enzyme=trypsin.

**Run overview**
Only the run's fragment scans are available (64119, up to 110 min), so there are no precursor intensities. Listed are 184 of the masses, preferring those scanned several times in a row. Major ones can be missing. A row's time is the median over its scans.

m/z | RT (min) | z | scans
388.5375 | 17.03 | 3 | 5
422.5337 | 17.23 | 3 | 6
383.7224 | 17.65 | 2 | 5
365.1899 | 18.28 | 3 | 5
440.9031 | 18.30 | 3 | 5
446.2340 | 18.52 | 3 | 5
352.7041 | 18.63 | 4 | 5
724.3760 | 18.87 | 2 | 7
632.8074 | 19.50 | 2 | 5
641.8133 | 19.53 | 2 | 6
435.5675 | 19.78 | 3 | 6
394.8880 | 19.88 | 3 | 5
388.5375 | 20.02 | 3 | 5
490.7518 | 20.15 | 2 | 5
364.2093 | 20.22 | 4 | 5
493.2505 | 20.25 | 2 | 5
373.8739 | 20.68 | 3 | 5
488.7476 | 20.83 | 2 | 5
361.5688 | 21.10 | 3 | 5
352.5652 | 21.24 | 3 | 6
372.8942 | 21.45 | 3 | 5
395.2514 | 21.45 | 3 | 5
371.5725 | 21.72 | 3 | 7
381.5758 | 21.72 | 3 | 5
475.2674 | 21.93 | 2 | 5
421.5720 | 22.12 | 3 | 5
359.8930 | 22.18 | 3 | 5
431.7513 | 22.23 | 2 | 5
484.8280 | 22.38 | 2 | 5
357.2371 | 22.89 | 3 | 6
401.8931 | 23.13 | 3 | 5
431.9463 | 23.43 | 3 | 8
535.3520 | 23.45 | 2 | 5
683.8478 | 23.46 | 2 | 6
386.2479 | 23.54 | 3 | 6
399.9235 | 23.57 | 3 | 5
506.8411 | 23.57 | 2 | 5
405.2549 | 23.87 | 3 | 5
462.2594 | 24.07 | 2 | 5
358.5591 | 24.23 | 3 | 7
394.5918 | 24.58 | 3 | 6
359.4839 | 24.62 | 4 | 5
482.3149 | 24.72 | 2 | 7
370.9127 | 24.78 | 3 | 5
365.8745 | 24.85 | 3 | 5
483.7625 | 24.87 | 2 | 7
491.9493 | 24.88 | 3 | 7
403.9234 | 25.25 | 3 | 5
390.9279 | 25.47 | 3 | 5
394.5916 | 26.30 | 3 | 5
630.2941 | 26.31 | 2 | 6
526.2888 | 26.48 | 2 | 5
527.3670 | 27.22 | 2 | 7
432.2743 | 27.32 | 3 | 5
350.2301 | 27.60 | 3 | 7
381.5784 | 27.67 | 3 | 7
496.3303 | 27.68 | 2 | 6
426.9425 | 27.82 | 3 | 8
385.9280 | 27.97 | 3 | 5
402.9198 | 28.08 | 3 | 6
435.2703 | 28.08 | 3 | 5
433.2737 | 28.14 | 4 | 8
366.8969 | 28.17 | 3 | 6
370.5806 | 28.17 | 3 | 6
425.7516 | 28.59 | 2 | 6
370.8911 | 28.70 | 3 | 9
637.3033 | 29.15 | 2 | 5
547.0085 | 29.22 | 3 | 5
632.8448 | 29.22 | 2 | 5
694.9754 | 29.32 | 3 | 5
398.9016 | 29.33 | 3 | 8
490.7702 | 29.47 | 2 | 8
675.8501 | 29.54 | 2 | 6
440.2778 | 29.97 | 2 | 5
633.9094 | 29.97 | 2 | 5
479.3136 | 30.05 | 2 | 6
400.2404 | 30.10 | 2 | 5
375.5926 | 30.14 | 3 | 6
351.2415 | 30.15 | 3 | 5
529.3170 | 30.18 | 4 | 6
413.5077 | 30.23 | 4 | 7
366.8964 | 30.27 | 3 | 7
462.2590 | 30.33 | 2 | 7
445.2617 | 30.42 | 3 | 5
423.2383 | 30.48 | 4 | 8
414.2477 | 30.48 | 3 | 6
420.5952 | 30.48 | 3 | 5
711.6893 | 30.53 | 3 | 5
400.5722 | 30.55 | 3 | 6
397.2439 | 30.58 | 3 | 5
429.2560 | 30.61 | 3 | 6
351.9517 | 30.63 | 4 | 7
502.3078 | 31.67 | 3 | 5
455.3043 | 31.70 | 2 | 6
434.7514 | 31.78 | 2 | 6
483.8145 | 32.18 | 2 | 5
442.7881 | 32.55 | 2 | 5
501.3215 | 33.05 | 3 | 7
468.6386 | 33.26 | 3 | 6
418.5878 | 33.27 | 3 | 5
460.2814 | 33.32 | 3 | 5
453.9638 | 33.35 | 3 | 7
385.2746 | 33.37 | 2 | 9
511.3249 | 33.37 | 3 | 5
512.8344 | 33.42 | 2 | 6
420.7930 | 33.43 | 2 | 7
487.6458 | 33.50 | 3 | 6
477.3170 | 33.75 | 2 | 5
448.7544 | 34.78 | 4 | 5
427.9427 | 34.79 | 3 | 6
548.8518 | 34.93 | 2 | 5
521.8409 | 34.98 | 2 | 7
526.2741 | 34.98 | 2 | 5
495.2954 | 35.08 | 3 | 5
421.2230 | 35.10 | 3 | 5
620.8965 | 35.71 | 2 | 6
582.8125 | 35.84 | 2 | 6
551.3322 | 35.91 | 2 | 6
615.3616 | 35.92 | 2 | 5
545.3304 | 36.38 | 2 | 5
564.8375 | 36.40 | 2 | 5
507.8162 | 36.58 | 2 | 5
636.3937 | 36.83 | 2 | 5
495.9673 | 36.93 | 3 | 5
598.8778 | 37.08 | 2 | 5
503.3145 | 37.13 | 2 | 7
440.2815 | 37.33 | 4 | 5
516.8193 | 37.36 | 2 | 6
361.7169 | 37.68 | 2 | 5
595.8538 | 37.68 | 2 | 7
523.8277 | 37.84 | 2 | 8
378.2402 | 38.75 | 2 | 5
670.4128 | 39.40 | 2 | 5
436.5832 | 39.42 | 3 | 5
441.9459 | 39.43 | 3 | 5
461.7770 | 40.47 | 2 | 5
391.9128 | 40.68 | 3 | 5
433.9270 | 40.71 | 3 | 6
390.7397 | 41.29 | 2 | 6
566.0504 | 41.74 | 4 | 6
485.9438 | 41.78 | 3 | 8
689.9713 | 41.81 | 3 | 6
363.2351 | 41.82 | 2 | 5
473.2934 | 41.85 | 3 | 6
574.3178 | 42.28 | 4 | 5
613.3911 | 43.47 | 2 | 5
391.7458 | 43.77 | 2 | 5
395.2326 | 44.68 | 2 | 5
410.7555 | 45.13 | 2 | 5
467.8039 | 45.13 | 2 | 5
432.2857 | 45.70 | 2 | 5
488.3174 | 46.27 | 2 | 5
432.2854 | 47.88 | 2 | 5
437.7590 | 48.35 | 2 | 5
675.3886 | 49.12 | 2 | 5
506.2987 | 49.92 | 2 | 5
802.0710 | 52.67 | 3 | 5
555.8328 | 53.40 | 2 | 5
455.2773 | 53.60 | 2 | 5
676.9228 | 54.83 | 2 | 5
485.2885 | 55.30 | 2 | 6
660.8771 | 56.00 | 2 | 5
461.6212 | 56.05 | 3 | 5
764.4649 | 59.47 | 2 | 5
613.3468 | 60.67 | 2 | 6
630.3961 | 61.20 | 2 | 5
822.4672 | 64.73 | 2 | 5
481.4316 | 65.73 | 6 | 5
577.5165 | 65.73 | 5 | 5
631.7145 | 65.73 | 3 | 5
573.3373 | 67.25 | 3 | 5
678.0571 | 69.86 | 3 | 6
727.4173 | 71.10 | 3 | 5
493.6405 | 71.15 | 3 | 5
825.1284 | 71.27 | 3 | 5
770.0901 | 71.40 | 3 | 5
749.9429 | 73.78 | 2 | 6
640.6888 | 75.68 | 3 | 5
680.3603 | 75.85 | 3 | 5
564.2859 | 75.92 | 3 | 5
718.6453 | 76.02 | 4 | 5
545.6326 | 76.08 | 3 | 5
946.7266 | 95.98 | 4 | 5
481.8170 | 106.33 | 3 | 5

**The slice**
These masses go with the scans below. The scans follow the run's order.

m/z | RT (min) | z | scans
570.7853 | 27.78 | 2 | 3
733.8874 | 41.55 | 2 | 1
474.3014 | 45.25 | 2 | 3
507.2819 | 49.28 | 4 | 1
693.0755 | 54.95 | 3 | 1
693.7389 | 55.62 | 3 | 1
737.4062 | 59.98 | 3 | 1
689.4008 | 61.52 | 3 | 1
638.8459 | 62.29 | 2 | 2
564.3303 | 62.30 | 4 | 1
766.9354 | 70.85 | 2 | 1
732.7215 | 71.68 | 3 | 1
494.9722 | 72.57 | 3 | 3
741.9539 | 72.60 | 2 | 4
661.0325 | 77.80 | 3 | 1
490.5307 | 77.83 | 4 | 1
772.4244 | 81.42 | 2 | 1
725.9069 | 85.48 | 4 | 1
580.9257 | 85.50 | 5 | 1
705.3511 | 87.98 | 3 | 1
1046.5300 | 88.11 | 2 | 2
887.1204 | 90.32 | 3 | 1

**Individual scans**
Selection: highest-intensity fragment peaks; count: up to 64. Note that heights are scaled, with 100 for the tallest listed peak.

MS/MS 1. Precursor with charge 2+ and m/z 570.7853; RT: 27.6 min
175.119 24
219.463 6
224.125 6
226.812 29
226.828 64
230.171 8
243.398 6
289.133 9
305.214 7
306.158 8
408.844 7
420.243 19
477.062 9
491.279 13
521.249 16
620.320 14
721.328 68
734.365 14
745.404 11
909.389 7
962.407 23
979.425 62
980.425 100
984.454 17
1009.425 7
Hits:
1. (tmtpro)-DAENTMR (prob. 0.99)
Peak labels: 175.12 [y1 +R], 306.16 [y2 +M], 521.25 [y4 +NT], 721.33 [y6 +AE], 420.24 [b1 +(tmtpro)-D], 491.28 [b2 +A], 620.32 [b3 +E], 734.37 [b4 +N], 289.13 [y2-NH3], 305.21 [tag ion]

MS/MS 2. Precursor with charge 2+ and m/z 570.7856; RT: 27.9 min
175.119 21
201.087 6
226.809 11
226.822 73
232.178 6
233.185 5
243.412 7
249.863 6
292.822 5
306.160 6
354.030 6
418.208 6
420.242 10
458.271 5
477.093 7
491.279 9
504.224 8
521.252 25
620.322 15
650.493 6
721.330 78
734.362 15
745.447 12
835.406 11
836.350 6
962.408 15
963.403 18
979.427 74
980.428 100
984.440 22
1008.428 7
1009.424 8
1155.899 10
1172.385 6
Same precursor as scan 1 and at about the same time. Recurring here: scan 1's b1, b2, b3, b4, y1, y2, y4 and y6.
Hits:
1. (tmtpro)-DAENTMR (prob. 0.99)
Peak labels: 175.12 [y1 +R], 306.16 [y2 +M], 521.25 [y4 +NT], 721.33 [y6 +AE], 420.24 [b1 +(tmtpro)-D], 491.28 [b2 +A], 620.32 [b3 +E], 734.36 [b4 +N], 835.41 [b5 +T], 504.22 [y4-NH3]

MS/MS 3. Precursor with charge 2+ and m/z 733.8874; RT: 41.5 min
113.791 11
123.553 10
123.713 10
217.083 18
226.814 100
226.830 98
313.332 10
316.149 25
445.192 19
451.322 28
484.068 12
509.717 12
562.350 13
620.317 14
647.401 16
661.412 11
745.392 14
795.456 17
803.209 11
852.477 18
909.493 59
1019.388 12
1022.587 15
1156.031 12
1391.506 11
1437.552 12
Hits:
1. TDVELGGTDQK(tmtpro) (prob. 0.99)
Peak labels: 451.32 [y1 +K(tmtpro)], 795.46 [y4 +TDQ], 852.48 [y5 +G], 909.49 [y6 +G], 1022.59 [y7 +L], 217.08 [b2 +TD], 316.15 [b3 +V], 445.19 [b4 +E], 562.35 [y2-NH3]

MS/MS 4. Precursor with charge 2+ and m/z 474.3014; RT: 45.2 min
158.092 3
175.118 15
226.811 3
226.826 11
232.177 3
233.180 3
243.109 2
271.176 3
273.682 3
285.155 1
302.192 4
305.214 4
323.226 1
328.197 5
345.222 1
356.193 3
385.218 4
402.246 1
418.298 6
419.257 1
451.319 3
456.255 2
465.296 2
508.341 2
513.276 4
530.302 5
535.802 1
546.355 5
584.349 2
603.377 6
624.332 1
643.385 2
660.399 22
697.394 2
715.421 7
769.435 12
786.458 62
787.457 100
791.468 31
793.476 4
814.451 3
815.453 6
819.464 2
Hits:
1. (tmtpro)-LGAGGIR (prob. 0.80)
2. other (prob. 0.20)
Peak labels: 175.12 [y1 +R], 345.22 [y3 +GI], 402.25 [y4 +G], 530.30 [y6 +GA], 418.30 [b1 +(tmtpro)-L], 546.36 [b3 +GA], 603.38 [b4 +G], 660.40 [b5 +G], 158.09 [y1-NH3], 271.18 [y2-NH3], 328.20 [y3-NH3], 385.22 [y4-NH3], 456.26 [y5-NH3], 513.28 [y6-NH3], 465.30 [precursor-H2O++], 243.11 [internal GAGG], 305.21 [tag ion]

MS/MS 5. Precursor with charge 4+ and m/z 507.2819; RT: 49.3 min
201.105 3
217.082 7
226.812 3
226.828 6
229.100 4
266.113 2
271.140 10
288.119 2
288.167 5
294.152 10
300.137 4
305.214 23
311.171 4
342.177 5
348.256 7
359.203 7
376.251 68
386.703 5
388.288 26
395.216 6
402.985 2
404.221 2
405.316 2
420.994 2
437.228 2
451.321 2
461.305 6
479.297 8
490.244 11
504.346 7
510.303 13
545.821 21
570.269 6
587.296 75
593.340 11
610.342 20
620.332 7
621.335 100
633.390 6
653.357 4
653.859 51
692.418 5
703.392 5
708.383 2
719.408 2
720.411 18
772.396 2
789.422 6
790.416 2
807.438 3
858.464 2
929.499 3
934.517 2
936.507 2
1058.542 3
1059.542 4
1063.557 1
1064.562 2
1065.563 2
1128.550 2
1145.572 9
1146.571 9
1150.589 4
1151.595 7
Hits:
1. (tmtpro)-AMNVSEAK(tmtpro)PMAP(ox)R (prob. 0.98)
Peak labels: 288.17 [y2 +P(ox)R], 359.20 [y3 +A], 490.24 [y4 +M], 587.30 [y5 +P], 294.15 [y5++], 510.30 [y6++ +K(tmtpro)], 545.82 [y7++ +A], 610.34 [y8++ +E], 653.86 [y9++ +S], 703.39 [y10++ +V], 376.25 [b1 +(tmtpro)-A], 621.34 [b3 +MN], 807.44 [b5 +VS], 271.14 [y2-NH3], 342.18 [y3-NH3], 570.27 [y5-NH3], 789.42 [b5-H2O], 348.26 [a1], 479.30 [a2], 593.34 [a3], 201.11 [internal PM-CO], 217.08 [internal SE], 229.10 [internal PM], 288.12 [internal SEA], 300.14 [internal PMA], 504.35 [internal AK(tmtpro)], 633.39 [internal EAK(tmtpro)], 305.21 [tag ion]

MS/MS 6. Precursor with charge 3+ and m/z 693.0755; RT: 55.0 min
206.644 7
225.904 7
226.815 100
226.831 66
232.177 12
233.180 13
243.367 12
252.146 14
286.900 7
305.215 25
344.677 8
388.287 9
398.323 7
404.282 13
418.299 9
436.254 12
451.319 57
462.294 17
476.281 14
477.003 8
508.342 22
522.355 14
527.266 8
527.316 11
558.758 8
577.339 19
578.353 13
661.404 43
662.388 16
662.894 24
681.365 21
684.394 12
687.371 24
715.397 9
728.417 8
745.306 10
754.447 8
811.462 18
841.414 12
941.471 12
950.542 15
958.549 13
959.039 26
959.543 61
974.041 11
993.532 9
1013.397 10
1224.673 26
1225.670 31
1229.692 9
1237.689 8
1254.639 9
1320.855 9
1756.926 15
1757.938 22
Hits:
1. (tmtpro)-K(tmtpro)ADETLGMTAK(tmtpro) (prob. 0.90)
Peak labels: 451.32 [y1 +K(tmtpro)], 522.36 [y2 +A], 754.45 [y4 +MT], 811.46 [y5 +G], 462.29 [b3++ +(tmtpro)-K(tmtpro)AD], 577.34 [b5++ +ET], 662.39 [b7++ +LG], 305.22 [tag ion], 662.89 [b7++ 13C]

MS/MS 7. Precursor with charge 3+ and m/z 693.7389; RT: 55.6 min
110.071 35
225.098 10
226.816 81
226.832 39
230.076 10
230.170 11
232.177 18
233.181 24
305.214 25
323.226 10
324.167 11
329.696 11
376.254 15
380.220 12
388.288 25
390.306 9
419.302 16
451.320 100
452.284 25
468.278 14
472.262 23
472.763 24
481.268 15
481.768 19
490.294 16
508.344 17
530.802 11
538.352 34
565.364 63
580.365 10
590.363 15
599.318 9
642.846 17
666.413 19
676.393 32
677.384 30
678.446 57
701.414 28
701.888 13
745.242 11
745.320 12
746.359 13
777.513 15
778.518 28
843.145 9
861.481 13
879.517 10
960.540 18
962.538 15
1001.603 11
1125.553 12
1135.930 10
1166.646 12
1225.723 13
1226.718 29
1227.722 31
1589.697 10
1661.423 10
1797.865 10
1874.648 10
Hits:
1. (tmtpro)-ANVSTTTVSHVINK(tmtpro) (prob. 0.99)
Peak labels: 451.32 [y1 +K(tmtpro)], 565.36 [y2 +N], 678.45 [y3 +I], 777.51 [y4 +V], 1001.60 [y6 +SH], 376.25 [b1 +(tmtpro)-A], 490.29 [b2 +N], 676.39 [b4 +VS], 642.85 [b10-H2O++], 324.17 [internal VSH], 110.07 [imm. H], 305.21 [tag ion]

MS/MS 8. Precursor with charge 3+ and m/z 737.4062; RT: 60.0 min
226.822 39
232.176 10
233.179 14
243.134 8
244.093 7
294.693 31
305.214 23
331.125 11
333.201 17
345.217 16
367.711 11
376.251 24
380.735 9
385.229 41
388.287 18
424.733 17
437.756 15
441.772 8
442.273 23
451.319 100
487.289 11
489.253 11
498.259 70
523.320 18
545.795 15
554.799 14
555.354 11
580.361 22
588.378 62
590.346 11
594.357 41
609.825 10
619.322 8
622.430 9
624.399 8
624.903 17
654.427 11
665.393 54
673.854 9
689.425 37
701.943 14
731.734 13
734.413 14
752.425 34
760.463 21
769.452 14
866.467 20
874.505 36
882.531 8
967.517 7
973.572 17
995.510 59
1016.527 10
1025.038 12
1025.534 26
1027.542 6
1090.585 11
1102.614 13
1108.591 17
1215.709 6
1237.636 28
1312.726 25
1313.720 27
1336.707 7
Hits:
1. (tmtpro)-AFAASNELEVNATHK(tmtpro) (prob. 0.99)
Peak labels: 451.32 [y1 +K(tmtpro)], 588.38 [y2 +H], 294.69 [y2++], 689.43 [y3 +T], 345.22 [y3++], 760.46 [y4 +A], 380.74 [y4++], 874.51 [y5 +N], 437.76 [y5++], 973.57 [y6 +V], 487.29 [y6++], 1102.61 [y7 +E], 1215.71 [y8 +L], 376.25 [b1 +(tmtpro)-A], 523.32 [b2 +F], 594.36 [b3 +A], 665.39 [b4 +A], 752.43 [b5 +S], 866.47 [b6 +N], 995.51 [b7 +E], 1108.59 [b8 +L], 1237.64 [b9 +E], 1336.71 [b10 +V], 734.41 [b5-H2O], 1090.59 [b8-H2O], 967.52 [a7], 731.73 [precursor-NH3+++], 243.13 [internal EL], 244.09 [internal NE], 331.13 [internal SNE], 305.21 [tag ion]

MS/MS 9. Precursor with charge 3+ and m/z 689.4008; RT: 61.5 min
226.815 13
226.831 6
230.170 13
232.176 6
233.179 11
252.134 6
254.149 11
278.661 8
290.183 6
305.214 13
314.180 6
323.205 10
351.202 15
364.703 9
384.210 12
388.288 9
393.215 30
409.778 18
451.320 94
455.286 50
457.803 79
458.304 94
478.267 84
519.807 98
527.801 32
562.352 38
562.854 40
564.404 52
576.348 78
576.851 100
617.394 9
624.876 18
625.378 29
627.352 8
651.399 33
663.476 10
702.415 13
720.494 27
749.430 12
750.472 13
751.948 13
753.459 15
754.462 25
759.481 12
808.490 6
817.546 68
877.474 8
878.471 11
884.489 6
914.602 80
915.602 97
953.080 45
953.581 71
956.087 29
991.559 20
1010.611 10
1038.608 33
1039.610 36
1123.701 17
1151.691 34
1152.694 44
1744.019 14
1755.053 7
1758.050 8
Hits:
1. (tmtpro)-NHATGLGVVYVAEK(tmtpro) (prob. 0.99)
Peak labels: 451.32 [y1 +K(tmtpro)], 651.40 [y3 +AE], 750.47 [y4 +V], 278.66 [b2++ +(tmtpro)-NH], 627.35 [b3 +A], 314.18 [b3++], 364.70 [b4++ +T], 393.22 [b5++ +G], 478.27 [b7++ +LG], 527.80 [b8++ +V], 562.35 [y2-H2O], 384.21 [b5-H2O++], 305.21 [tag ion]
Another precursor seems to contribute: (tmtpro)-K(tmtpro)GDELPPGVIK(tmtpro), 3+, precursor 689.10. Ions: 564.40 [y2], 663.48 [y3], 720.49 [y4], 817.55 [y5], 914.60 [y6], 1038.61 [b4], 1151.69 [b5]

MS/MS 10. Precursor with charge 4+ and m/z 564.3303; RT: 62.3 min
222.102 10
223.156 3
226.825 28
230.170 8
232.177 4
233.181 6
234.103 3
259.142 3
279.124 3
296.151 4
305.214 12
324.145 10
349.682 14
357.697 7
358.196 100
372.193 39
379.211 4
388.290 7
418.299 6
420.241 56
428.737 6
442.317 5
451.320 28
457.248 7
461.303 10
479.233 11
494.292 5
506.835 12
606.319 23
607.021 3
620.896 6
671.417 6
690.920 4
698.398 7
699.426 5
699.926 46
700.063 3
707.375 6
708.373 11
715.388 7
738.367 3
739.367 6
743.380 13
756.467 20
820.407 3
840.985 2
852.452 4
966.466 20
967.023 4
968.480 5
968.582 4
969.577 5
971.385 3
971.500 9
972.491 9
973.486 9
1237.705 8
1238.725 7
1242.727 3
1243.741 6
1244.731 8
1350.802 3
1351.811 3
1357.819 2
Hits:
1. (tmtpro)-DWHLGTDIEK(tmtpro)K(tmtpro) (prob. 0.99)
Peak labels: 451.32 [y1 +K(tmtpro)], 442.32 [y2++ +K(tmtpro)], 506.84 [y3++ +E], 620.90 [y5++ +DI], 671.42 [y6++ +T], 699.93 [y7++ +G], 756.47 [y8++ +L], 420.24 [b1 +(tmtpro)-D], 606.32 [b2 +W], 743.38 [b3 +H], 372.19 [b3++], 428.74 [b4++ +L], 457.25 [b5++ +G], 690.92 [y7-H2O++], 715.39 [a3], 305.21 [tag ion]

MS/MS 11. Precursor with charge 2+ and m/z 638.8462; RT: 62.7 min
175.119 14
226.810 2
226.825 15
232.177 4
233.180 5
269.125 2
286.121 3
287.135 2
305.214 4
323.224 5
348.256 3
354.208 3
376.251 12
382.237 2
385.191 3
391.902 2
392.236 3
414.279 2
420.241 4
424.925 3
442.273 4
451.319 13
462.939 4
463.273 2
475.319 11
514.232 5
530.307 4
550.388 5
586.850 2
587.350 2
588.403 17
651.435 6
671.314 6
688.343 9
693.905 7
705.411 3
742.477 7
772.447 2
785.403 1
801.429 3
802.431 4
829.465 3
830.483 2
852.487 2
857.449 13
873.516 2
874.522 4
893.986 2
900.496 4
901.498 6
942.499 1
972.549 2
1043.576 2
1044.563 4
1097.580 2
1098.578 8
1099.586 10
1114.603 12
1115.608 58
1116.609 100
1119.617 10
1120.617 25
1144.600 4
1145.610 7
Hits:
1. (tmtpro)-DLATFYSR (prob. 0.35)
2. other (prob. 0.65)
Peak labels: 175.12 [y1 +R], 857.45 [y7], 420.24 [b1 +(tmtpro)-D], 705.41 [b4 +LAT], 852.49 [b5 +F], 305.21 [tag ion]
Another precursor seems to contribute: (tmtpro)-AVLPGMVER, 2+, precursor 638.37. Ions: 475.32 [b2], 588.40 [b3], 688.34 [y6], 742.48 [b5], 801.43 [y7], 873.52 [b6], 900.50 [y8]

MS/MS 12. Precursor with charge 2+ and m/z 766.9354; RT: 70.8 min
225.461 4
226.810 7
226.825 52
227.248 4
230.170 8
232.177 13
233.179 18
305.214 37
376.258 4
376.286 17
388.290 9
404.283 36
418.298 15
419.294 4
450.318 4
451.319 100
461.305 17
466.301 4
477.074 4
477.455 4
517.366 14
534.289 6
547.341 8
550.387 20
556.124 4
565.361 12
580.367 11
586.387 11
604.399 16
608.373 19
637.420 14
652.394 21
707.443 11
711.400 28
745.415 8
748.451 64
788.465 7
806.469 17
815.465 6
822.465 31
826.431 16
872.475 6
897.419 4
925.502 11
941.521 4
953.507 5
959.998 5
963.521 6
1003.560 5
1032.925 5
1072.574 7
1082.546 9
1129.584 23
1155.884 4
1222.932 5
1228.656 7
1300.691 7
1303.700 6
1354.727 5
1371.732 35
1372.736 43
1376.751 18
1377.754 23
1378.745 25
Hits:
1. (tmtpro)-VGFVDMQ(deam)K(tmtpro) (prob. 0.99)
Peak labels: 451.32 [y1 +K(tmtpro)], 580.37 [y2 +Q(deam)], 711.40 [y3 +M], 826.43 [y4 +D], 925.50 [y5 +V], 1072.57 [y6 +F], 1129.58 [y7 +G], 404.28 [b1 +(tmtpro)-V], 461.31 [b2 +G], 608.37 [b3 +F], 707.44 [b4 +V], 822.47 [b5 +D], 953.51 [b6 +M], 1082.55 [b7 +Q(deam)], 376.29 [a1], 305.21 [tag ion]

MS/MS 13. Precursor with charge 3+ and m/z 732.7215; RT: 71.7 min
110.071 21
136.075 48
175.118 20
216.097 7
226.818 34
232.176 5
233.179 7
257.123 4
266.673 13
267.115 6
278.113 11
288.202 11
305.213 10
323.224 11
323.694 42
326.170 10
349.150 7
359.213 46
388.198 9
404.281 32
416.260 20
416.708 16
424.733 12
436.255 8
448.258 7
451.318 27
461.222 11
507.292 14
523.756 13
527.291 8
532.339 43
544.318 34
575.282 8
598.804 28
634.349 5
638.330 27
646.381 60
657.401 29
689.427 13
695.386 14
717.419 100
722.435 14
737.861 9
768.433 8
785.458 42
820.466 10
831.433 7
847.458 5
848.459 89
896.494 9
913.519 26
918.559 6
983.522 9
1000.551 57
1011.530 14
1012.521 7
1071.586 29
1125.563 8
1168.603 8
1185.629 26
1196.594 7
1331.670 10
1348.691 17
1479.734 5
Hits:
1. (tmtpro)-VQNAMYNASQQLQQIR (prob. 0.99)
Peak labels: 175.12 [y1 +R], 288.20 [y2 +I], 416.26 [y3 +Q], 544.32 [y4 +Q], 657.40 [y5 +L], 785.46 [y6 +Q], 913.52 [y7 +Q], 1000.55 [y8 +S], 1071.59 [y9 +A], 1185.63 [y10 +N], 1348.69 [y11 +Y], 1479.73 [y12 +M], 404.28 [b1 +(tmtpro)-V], 532.34 [b2 +Q], 646.38 [b3 +N], 717.42 [b4 +A], 848.46 [b5 +M], 1011.53 [b6 +Y], 1125.56 [b7 +N], 1196.59 [b8 +A], 527.29 [y4-NH3], 768.43 [y6-NH3], 896.49 [y7-NH3], 983.52 [y8-NH3], 1168.60 [y10-NH3], 1331.67 [y11-NH3], 831.43 [b5-NH3], 689.43 [a4], 820.47 [a5], 216.10 [internal SQ], 257.12 [internal QQ], 278.11 [internal YN], 349.15 [internal YNA], 136.08 [imm. Y], 305.21 [tag ion]

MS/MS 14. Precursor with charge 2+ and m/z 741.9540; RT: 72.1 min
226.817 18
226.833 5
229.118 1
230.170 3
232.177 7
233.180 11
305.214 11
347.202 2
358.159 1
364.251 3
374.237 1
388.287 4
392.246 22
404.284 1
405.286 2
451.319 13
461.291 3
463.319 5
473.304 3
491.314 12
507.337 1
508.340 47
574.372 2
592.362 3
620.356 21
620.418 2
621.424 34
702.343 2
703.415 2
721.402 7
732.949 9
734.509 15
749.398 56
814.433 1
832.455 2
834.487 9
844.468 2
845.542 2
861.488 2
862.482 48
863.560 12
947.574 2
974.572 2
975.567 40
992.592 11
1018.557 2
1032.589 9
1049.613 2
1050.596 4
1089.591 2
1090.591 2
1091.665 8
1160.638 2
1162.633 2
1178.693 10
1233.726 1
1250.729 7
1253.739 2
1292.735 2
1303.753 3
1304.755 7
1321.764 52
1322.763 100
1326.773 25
Hits:
1. (tmtpro)-SVEEILGK(tmtpro) (prob. 0.99)
Peak labels: 451.32 [y1 +K(tmtpro)], 508.34 [y2 +G], 621.42 [y3 +L], 734.51 [y4 +I], 992.59 [y6 +EE], 1091.67 [y7 +V], 392.25 [b1 +(tmtpro)-S], 491.31 [b2 +V], 620.36 [b3 +E], 749.40 [b4 +E], 862.48 [b5 +I], 975.57 [b6 +L], 1032.59 [b7 +G], 845.54 [y5-H2O], 473.30 [b2-H2O], 844.47 [b5-H2O], 364.25 [a1], 463.32 [a2], 592.36 [a3], 721.40 [a4], 834.49 [a5], 947.57 [a6], 732.95 [precursor-H2O++], 229.12 [internal VE], 358.16 [internal VEE], 305.21 [tag ion]

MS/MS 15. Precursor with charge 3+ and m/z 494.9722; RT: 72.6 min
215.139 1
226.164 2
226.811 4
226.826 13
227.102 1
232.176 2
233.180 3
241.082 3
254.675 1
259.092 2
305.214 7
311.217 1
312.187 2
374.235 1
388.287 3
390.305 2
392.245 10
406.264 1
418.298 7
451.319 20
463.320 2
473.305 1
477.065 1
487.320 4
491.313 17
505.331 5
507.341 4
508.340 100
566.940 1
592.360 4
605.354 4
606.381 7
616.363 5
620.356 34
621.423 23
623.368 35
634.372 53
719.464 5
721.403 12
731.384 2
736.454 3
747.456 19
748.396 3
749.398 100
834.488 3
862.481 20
Same neutral mass as scan 14, in a different charge state. Recurring here: scan 14's b1, b2, b3, b4, b5, y1, y2 and y3.
Hits:
1. (tmtpro)-SVEEILGK(tmtpro) (prob. 0.99)
Peak labels: 451.32 [y1 +K(tmtpro)], 226.16 [y1++], 508.34 [y2 +G], 254.68 [y2++], 621.42 [y3 +L], 311.22 [y3++], 392.25 [b1 +(tmtpro)-S], 491.31 [b2 +V], 620.36 [b3 +E], 749.40 [b4 +E], 862.48 [b5 +I], 473.31 [b2-H2O], 731.38 [b4-H2O], 463.32 [a2], 592.36 [a3], 721.40 [a4], 834.49 [a5], 241.08 [internal EE-H2O], 259.09 [internal EE], 305.21 [tag ion]

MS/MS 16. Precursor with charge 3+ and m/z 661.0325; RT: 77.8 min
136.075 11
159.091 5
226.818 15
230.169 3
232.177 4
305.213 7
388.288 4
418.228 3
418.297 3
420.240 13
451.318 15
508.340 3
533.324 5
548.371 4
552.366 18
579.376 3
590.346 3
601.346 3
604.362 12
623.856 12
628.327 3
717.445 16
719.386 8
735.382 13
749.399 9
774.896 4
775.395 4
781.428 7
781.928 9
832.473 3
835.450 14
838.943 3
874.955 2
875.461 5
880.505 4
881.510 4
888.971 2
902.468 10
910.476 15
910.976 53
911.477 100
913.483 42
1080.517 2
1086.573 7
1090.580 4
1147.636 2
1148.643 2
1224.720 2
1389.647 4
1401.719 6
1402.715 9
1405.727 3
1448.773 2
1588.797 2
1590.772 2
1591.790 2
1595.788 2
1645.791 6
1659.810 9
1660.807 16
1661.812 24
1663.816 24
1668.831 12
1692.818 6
Hits: none found

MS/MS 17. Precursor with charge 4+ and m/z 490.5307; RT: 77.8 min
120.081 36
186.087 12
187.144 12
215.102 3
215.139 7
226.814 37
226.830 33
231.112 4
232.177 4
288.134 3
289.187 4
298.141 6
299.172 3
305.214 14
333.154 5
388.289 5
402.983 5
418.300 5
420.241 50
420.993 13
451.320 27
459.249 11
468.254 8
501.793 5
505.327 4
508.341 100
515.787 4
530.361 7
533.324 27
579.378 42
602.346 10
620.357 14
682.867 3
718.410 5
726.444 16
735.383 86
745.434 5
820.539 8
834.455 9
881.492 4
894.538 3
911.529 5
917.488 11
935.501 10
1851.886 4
Hits:
1. (tmtpro)-DLSDVTLGQFAGK(tmtpro) (prob. 0.99)
Peak labels: 451.32 [y1 +K(tmtpro)], 508.34 [y2 +G], 579.38 [y3 +A], 726.44 [y4 +F], 911.53 [y6 +GQ], 420.24 [b1 +(tmtpro)-D], 533.32 [b2 +L], 620.36 [b3 +S], 735.38 [b4 +D], 834.46 [b5 +V], 935.50 [b6 +T], 602.35 [b3-H2O], 917.49 [b6-H2O], 505.33 [a2], 186.09 [internal GQ], 187.14 [internal TL-CO], 215.10 [internal DV], 215.14 [internal TL], 299.17 [internal LGQ], 333.15 [internal GQF], 120.08 [imm. F], 305.21 [tag ion]

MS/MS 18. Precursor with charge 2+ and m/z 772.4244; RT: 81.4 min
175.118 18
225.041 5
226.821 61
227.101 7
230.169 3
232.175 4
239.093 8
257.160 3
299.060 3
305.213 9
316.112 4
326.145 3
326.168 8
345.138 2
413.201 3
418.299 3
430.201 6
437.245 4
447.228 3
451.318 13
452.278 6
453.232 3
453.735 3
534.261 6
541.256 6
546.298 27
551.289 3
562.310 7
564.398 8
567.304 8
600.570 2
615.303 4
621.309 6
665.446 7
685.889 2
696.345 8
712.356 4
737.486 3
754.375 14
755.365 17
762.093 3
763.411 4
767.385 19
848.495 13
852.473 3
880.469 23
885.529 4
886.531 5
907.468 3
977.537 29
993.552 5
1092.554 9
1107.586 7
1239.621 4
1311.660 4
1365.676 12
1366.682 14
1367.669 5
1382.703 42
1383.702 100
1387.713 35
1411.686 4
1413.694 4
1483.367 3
Hits:
1. (tmtpro)-FDEAIINYVR (prob. 0.99)
Peak labels: 175.12 [y1 +R], 437.25 [y3 +YV], 551.29 [y4 +N], 848.50 [y7 +AII], 977.54 [y8 +E], 1092.55 [y9 +D], 452.28 [b1 +(tmtpro)-F], 567.30 [b2 +D], 696.35 [b3 +E], 767.39 [b4 +A], 880.47 [b5 +I], 993.55 [b6 +I], 1107.59 [b7 +N], 257.16 [y2-NH3], 534.26 [y4-NH3], 852.47 [a5], 763.41 [precursor-H2O++], 316.11 [internal DEA], 305.21 [tag ion]

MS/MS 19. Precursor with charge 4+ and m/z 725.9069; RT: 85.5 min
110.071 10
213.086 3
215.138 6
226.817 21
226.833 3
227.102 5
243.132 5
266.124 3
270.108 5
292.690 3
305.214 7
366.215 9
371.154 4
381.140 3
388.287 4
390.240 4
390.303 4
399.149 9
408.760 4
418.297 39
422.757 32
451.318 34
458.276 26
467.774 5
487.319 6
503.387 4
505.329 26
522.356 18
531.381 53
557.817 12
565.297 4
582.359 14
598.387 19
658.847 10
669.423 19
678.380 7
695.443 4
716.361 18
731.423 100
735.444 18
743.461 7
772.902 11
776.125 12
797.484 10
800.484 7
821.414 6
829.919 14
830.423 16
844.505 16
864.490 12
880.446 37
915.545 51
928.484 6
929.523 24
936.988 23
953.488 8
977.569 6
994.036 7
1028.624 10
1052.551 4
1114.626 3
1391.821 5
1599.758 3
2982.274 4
Hits:
1. (tmtpro)-LSPEIAIITNIDSDHLEHFK(tmtpro) (prob. 0.99)
Peak labels: 451.32 [y1 +K(tmtpro)], 598.39 [y2 +F], 735.44 [y3 +H], 864.49 [y4 +E], 977.57 [y5 +L], 1114.63 [y6 +H], 557.82 [y6++], 658.85 [y8++ +SD], 716.36 [y9++ +D], 772.90 [y10++ +I], 829.92 [y11++ +N], 880.45 [y12++ +T], 936.99 [y13++ +I], 418.30 [b1 +(tmtpro)-L], 505.33 [b2 +S], 731.42 [b4 +PE], 844.51 [b5 +I], 915.55 [b6 +A], 1028.62 [b7 +I], 821.41 [y11-NH3++], 928.48 [y13-NH3++], 487.32 [b2-H2O], 390.30 [a1], 215.14 [internal IT], 227.10 [internal PE], 243.13 [internal EI], 110.07 [imm. H], 305.21 [tag ion], 830.42 [y11++ 13C]

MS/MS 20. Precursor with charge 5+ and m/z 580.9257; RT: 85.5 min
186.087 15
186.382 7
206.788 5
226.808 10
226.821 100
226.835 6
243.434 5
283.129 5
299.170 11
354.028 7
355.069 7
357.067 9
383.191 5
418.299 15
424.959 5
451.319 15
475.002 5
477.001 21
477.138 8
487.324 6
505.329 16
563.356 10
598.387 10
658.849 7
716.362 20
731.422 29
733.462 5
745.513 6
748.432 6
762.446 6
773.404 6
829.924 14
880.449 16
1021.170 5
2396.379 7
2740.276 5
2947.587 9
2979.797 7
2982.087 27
Same neutral mass as scan 19, in a different charge state and at about the same time. The peaks in common include scan 19's b2, b4, y1, y2, y8++, y9++, y11++ and y12++.
Hits:
1. (tmtpro)-LSPEIAIITNIDSDHLEHFK(tmtpro) (prob. 0.90)
Peak labels: 451.32 [y1 +K(tmtpro)], 598.39 [y2 +F], 658.85 [y8++], 716.36 [y9++ +D], 829.92 [y11++ +NI], 880.45 [y12++ +T], 418.30 [b1 +(tmtpro)-L], 505.33 [b2 +S], 731.42 [b4 +PE], 487.32 [b2-H2O]

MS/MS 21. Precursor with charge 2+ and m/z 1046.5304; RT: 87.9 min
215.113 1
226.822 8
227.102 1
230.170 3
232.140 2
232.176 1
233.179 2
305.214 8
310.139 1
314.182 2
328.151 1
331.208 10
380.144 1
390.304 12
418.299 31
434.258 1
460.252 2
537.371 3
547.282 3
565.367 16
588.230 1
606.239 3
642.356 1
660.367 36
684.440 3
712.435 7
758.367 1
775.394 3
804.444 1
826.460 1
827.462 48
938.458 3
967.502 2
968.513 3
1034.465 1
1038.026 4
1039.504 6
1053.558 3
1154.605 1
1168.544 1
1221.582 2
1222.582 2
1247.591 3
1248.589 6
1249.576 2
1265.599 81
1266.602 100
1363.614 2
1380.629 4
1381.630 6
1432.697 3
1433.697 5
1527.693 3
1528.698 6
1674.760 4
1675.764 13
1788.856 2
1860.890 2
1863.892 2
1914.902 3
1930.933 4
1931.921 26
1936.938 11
Hits:
1. (tmtpro)-LFFDPETYDLSEVGR (prob. 0.99)
Peak labels: 232.14 [y2 +GR], 331.21 [y3 +V], 460.25 [y4 +E], 547.28 [y5 +S], 660.37 [y6 +L], 775.39 [y7 +D], 938.46 [y8 +Y], 1039.50 [y9 +T], 1168.54 [y10 +E], 1265.60 [y11 +P], 1380.63 [y12 +D], 1527.69 [y13 +F], 1674.76 [y14 +F], 418.30 [b1 +(tmtpro)-L], 565.37 [b2 +F], 712.44 [b3 +F], 827.46 [b4 +D], 1053.56 [b6 +PE], 1154.61 [b7 +T], 1432.70 [b9 +YD], 215.11 [y2-NH3], 314.18 [y3-NH3], 642.36 [y6-H2O], 758.37 [y7-NH3], 1247.59 [y11-H2O], 390.30 [a1], 537.37 [a2], 684.44 [a3], 1038.03 [precursor-NH3++], 227.10 [internal PE], 310.14 [internal PET-H2O], 328.15 [internal PET], 380.14 [internal TYD], 606.24 [internal PETYD], 305.21 [tag ion], 1266.60 [y11 13C], 1381.63 [y12 13C], 1433.70 [b9 13C]

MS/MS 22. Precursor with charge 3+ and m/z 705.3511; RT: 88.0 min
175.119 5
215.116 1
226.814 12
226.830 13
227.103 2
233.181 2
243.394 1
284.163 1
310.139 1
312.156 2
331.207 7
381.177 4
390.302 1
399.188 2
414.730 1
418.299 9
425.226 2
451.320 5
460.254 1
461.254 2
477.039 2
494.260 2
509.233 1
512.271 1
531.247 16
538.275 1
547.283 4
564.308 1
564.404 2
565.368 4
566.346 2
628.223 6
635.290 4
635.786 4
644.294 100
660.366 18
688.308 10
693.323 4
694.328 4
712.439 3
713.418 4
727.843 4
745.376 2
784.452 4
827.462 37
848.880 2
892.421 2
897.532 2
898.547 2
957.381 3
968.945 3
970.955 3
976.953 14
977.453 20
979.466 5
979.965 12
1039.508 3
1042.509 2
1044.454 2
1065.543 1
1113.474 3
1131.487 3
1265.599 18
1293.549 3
Relative to scan 21, this peptide measures about 21.99 Da heavier. Shared peaks include scan 21's b1, b2, b3, b4, y3, y4, y5 and y6.
Hits:
1. (tmtpro)-LFFDPETYDLSEVGR, carrying a sodium ion in place of a proton (+21.982 Da) at an undetermined site (prob. 0.90)
Peak labels: 175.12 [y1 +R], 331.21 [y3 +VG], 460.25 [y4 +E], 547.28 [y5 +S], 660.37 [y6 +L], 399.19 [y7++ +D(na)], 531.25 [y9++ +TY], 644.29 [y11++ +PE], 848.88 [y14++ +FFD], 418.30 [b1 +(tmtpro)-L], 565.37 [b2 +F], 712.44 [b3 +F], 827.46 [b4 +D], 215.12 [y2-NH3], 1044.45 [y9-NH3], 635.29 [y11-H2O++], 635.79 [y11-NH3++], 390.30 [a1], 227.10 [internal PE], 628.22 [internal PETYD(na)]

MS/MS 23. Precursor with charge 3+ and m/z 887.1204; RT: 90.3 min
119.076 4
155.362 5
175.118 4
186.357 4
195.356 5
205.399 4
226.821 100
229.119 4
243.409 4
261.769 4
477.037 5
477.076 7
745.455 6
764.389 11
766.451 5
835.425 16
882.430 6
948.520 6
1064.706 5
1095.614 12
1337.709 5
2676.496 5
Hits:
1. (tmtpro)-SAWDAINEMNQLSEHILVER (prob. 0.90)
Peak labels: 175.12 [y1 +R], 766.45 [y6], 1095.61 [y9 +LSE], 1337.71 [y11 +NQ], 764.39 [b4], 835.43 [b5 +A], 948.52 [b6 +I]

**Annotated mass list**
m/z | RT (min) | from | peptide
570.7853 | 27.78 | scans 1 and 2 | (tmtpro)-DAENTMR
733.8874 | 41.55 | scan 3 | TDVELGGTDQK(tmtpro)
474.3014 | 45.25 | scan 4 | (tmtpro)-LGAGGIR (uncertain)
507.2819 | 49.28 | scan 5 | (tmtpro)-AMNVSEAK(tmtpro)PMAP(ox)R
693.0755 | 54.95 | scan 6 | (tmtpro)-K(tmtpro)ADETLGMTAK(tmtpro)
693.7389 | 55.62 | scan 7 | (tmtpro)-ANVSTTTVSHVINK(tmtpro)
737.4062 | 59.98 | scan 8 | (tmtpro)-AFAASNELEVNATHK(tmtpro)
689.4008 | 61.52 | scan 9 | (tmtpro)-NHATGLGVVYVAEK(tmtpro)
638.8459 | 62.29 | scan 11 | (tmtpro)-DLATFYSR (only a guess)
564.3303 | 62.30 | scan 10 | (tmtpro)-DWHLGTDIEK(tmtpro)K(tmtpro)
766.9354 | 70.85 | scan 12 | (tmtpro)-VGFVDMQ(deam)K(tmtpro)
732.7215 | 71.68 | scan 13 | (tmtpro)-VQNAMYNASQQLQQIR
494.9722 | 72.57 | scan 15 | (tmtpro)-SVEEILGK(tmtpro)
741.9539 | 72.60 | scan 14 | (tmtpro)-SVEEILGK(tmtpro)
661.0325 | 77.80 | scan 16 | not assigned
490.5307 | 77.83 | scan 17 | (tmtpro)-DLSDVTLGQFAGK(tmtpro)
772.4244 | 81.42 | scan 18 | (tmtpro)-FDEAIINYVR
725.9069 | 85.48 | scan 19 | (tmtpro)-LSPEIAIITNIDSDHLEHFK(tmtpro)
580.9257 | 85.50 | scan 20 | (tmtpro)-LSPEIAIITNIDSDHLEHFK(tmtpro)
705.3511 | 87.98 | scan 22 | (tmtpro)-LFFDPETYDLSEVGR plus a sodium ion in place of a proton (+21.982 Da), site not determined
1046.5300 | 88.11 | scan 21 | (tmtpro)-LFFDPETYDLSEVGR
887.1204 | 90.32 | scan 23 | (tmtpro)-SAWDAINEMNQLSEHILVER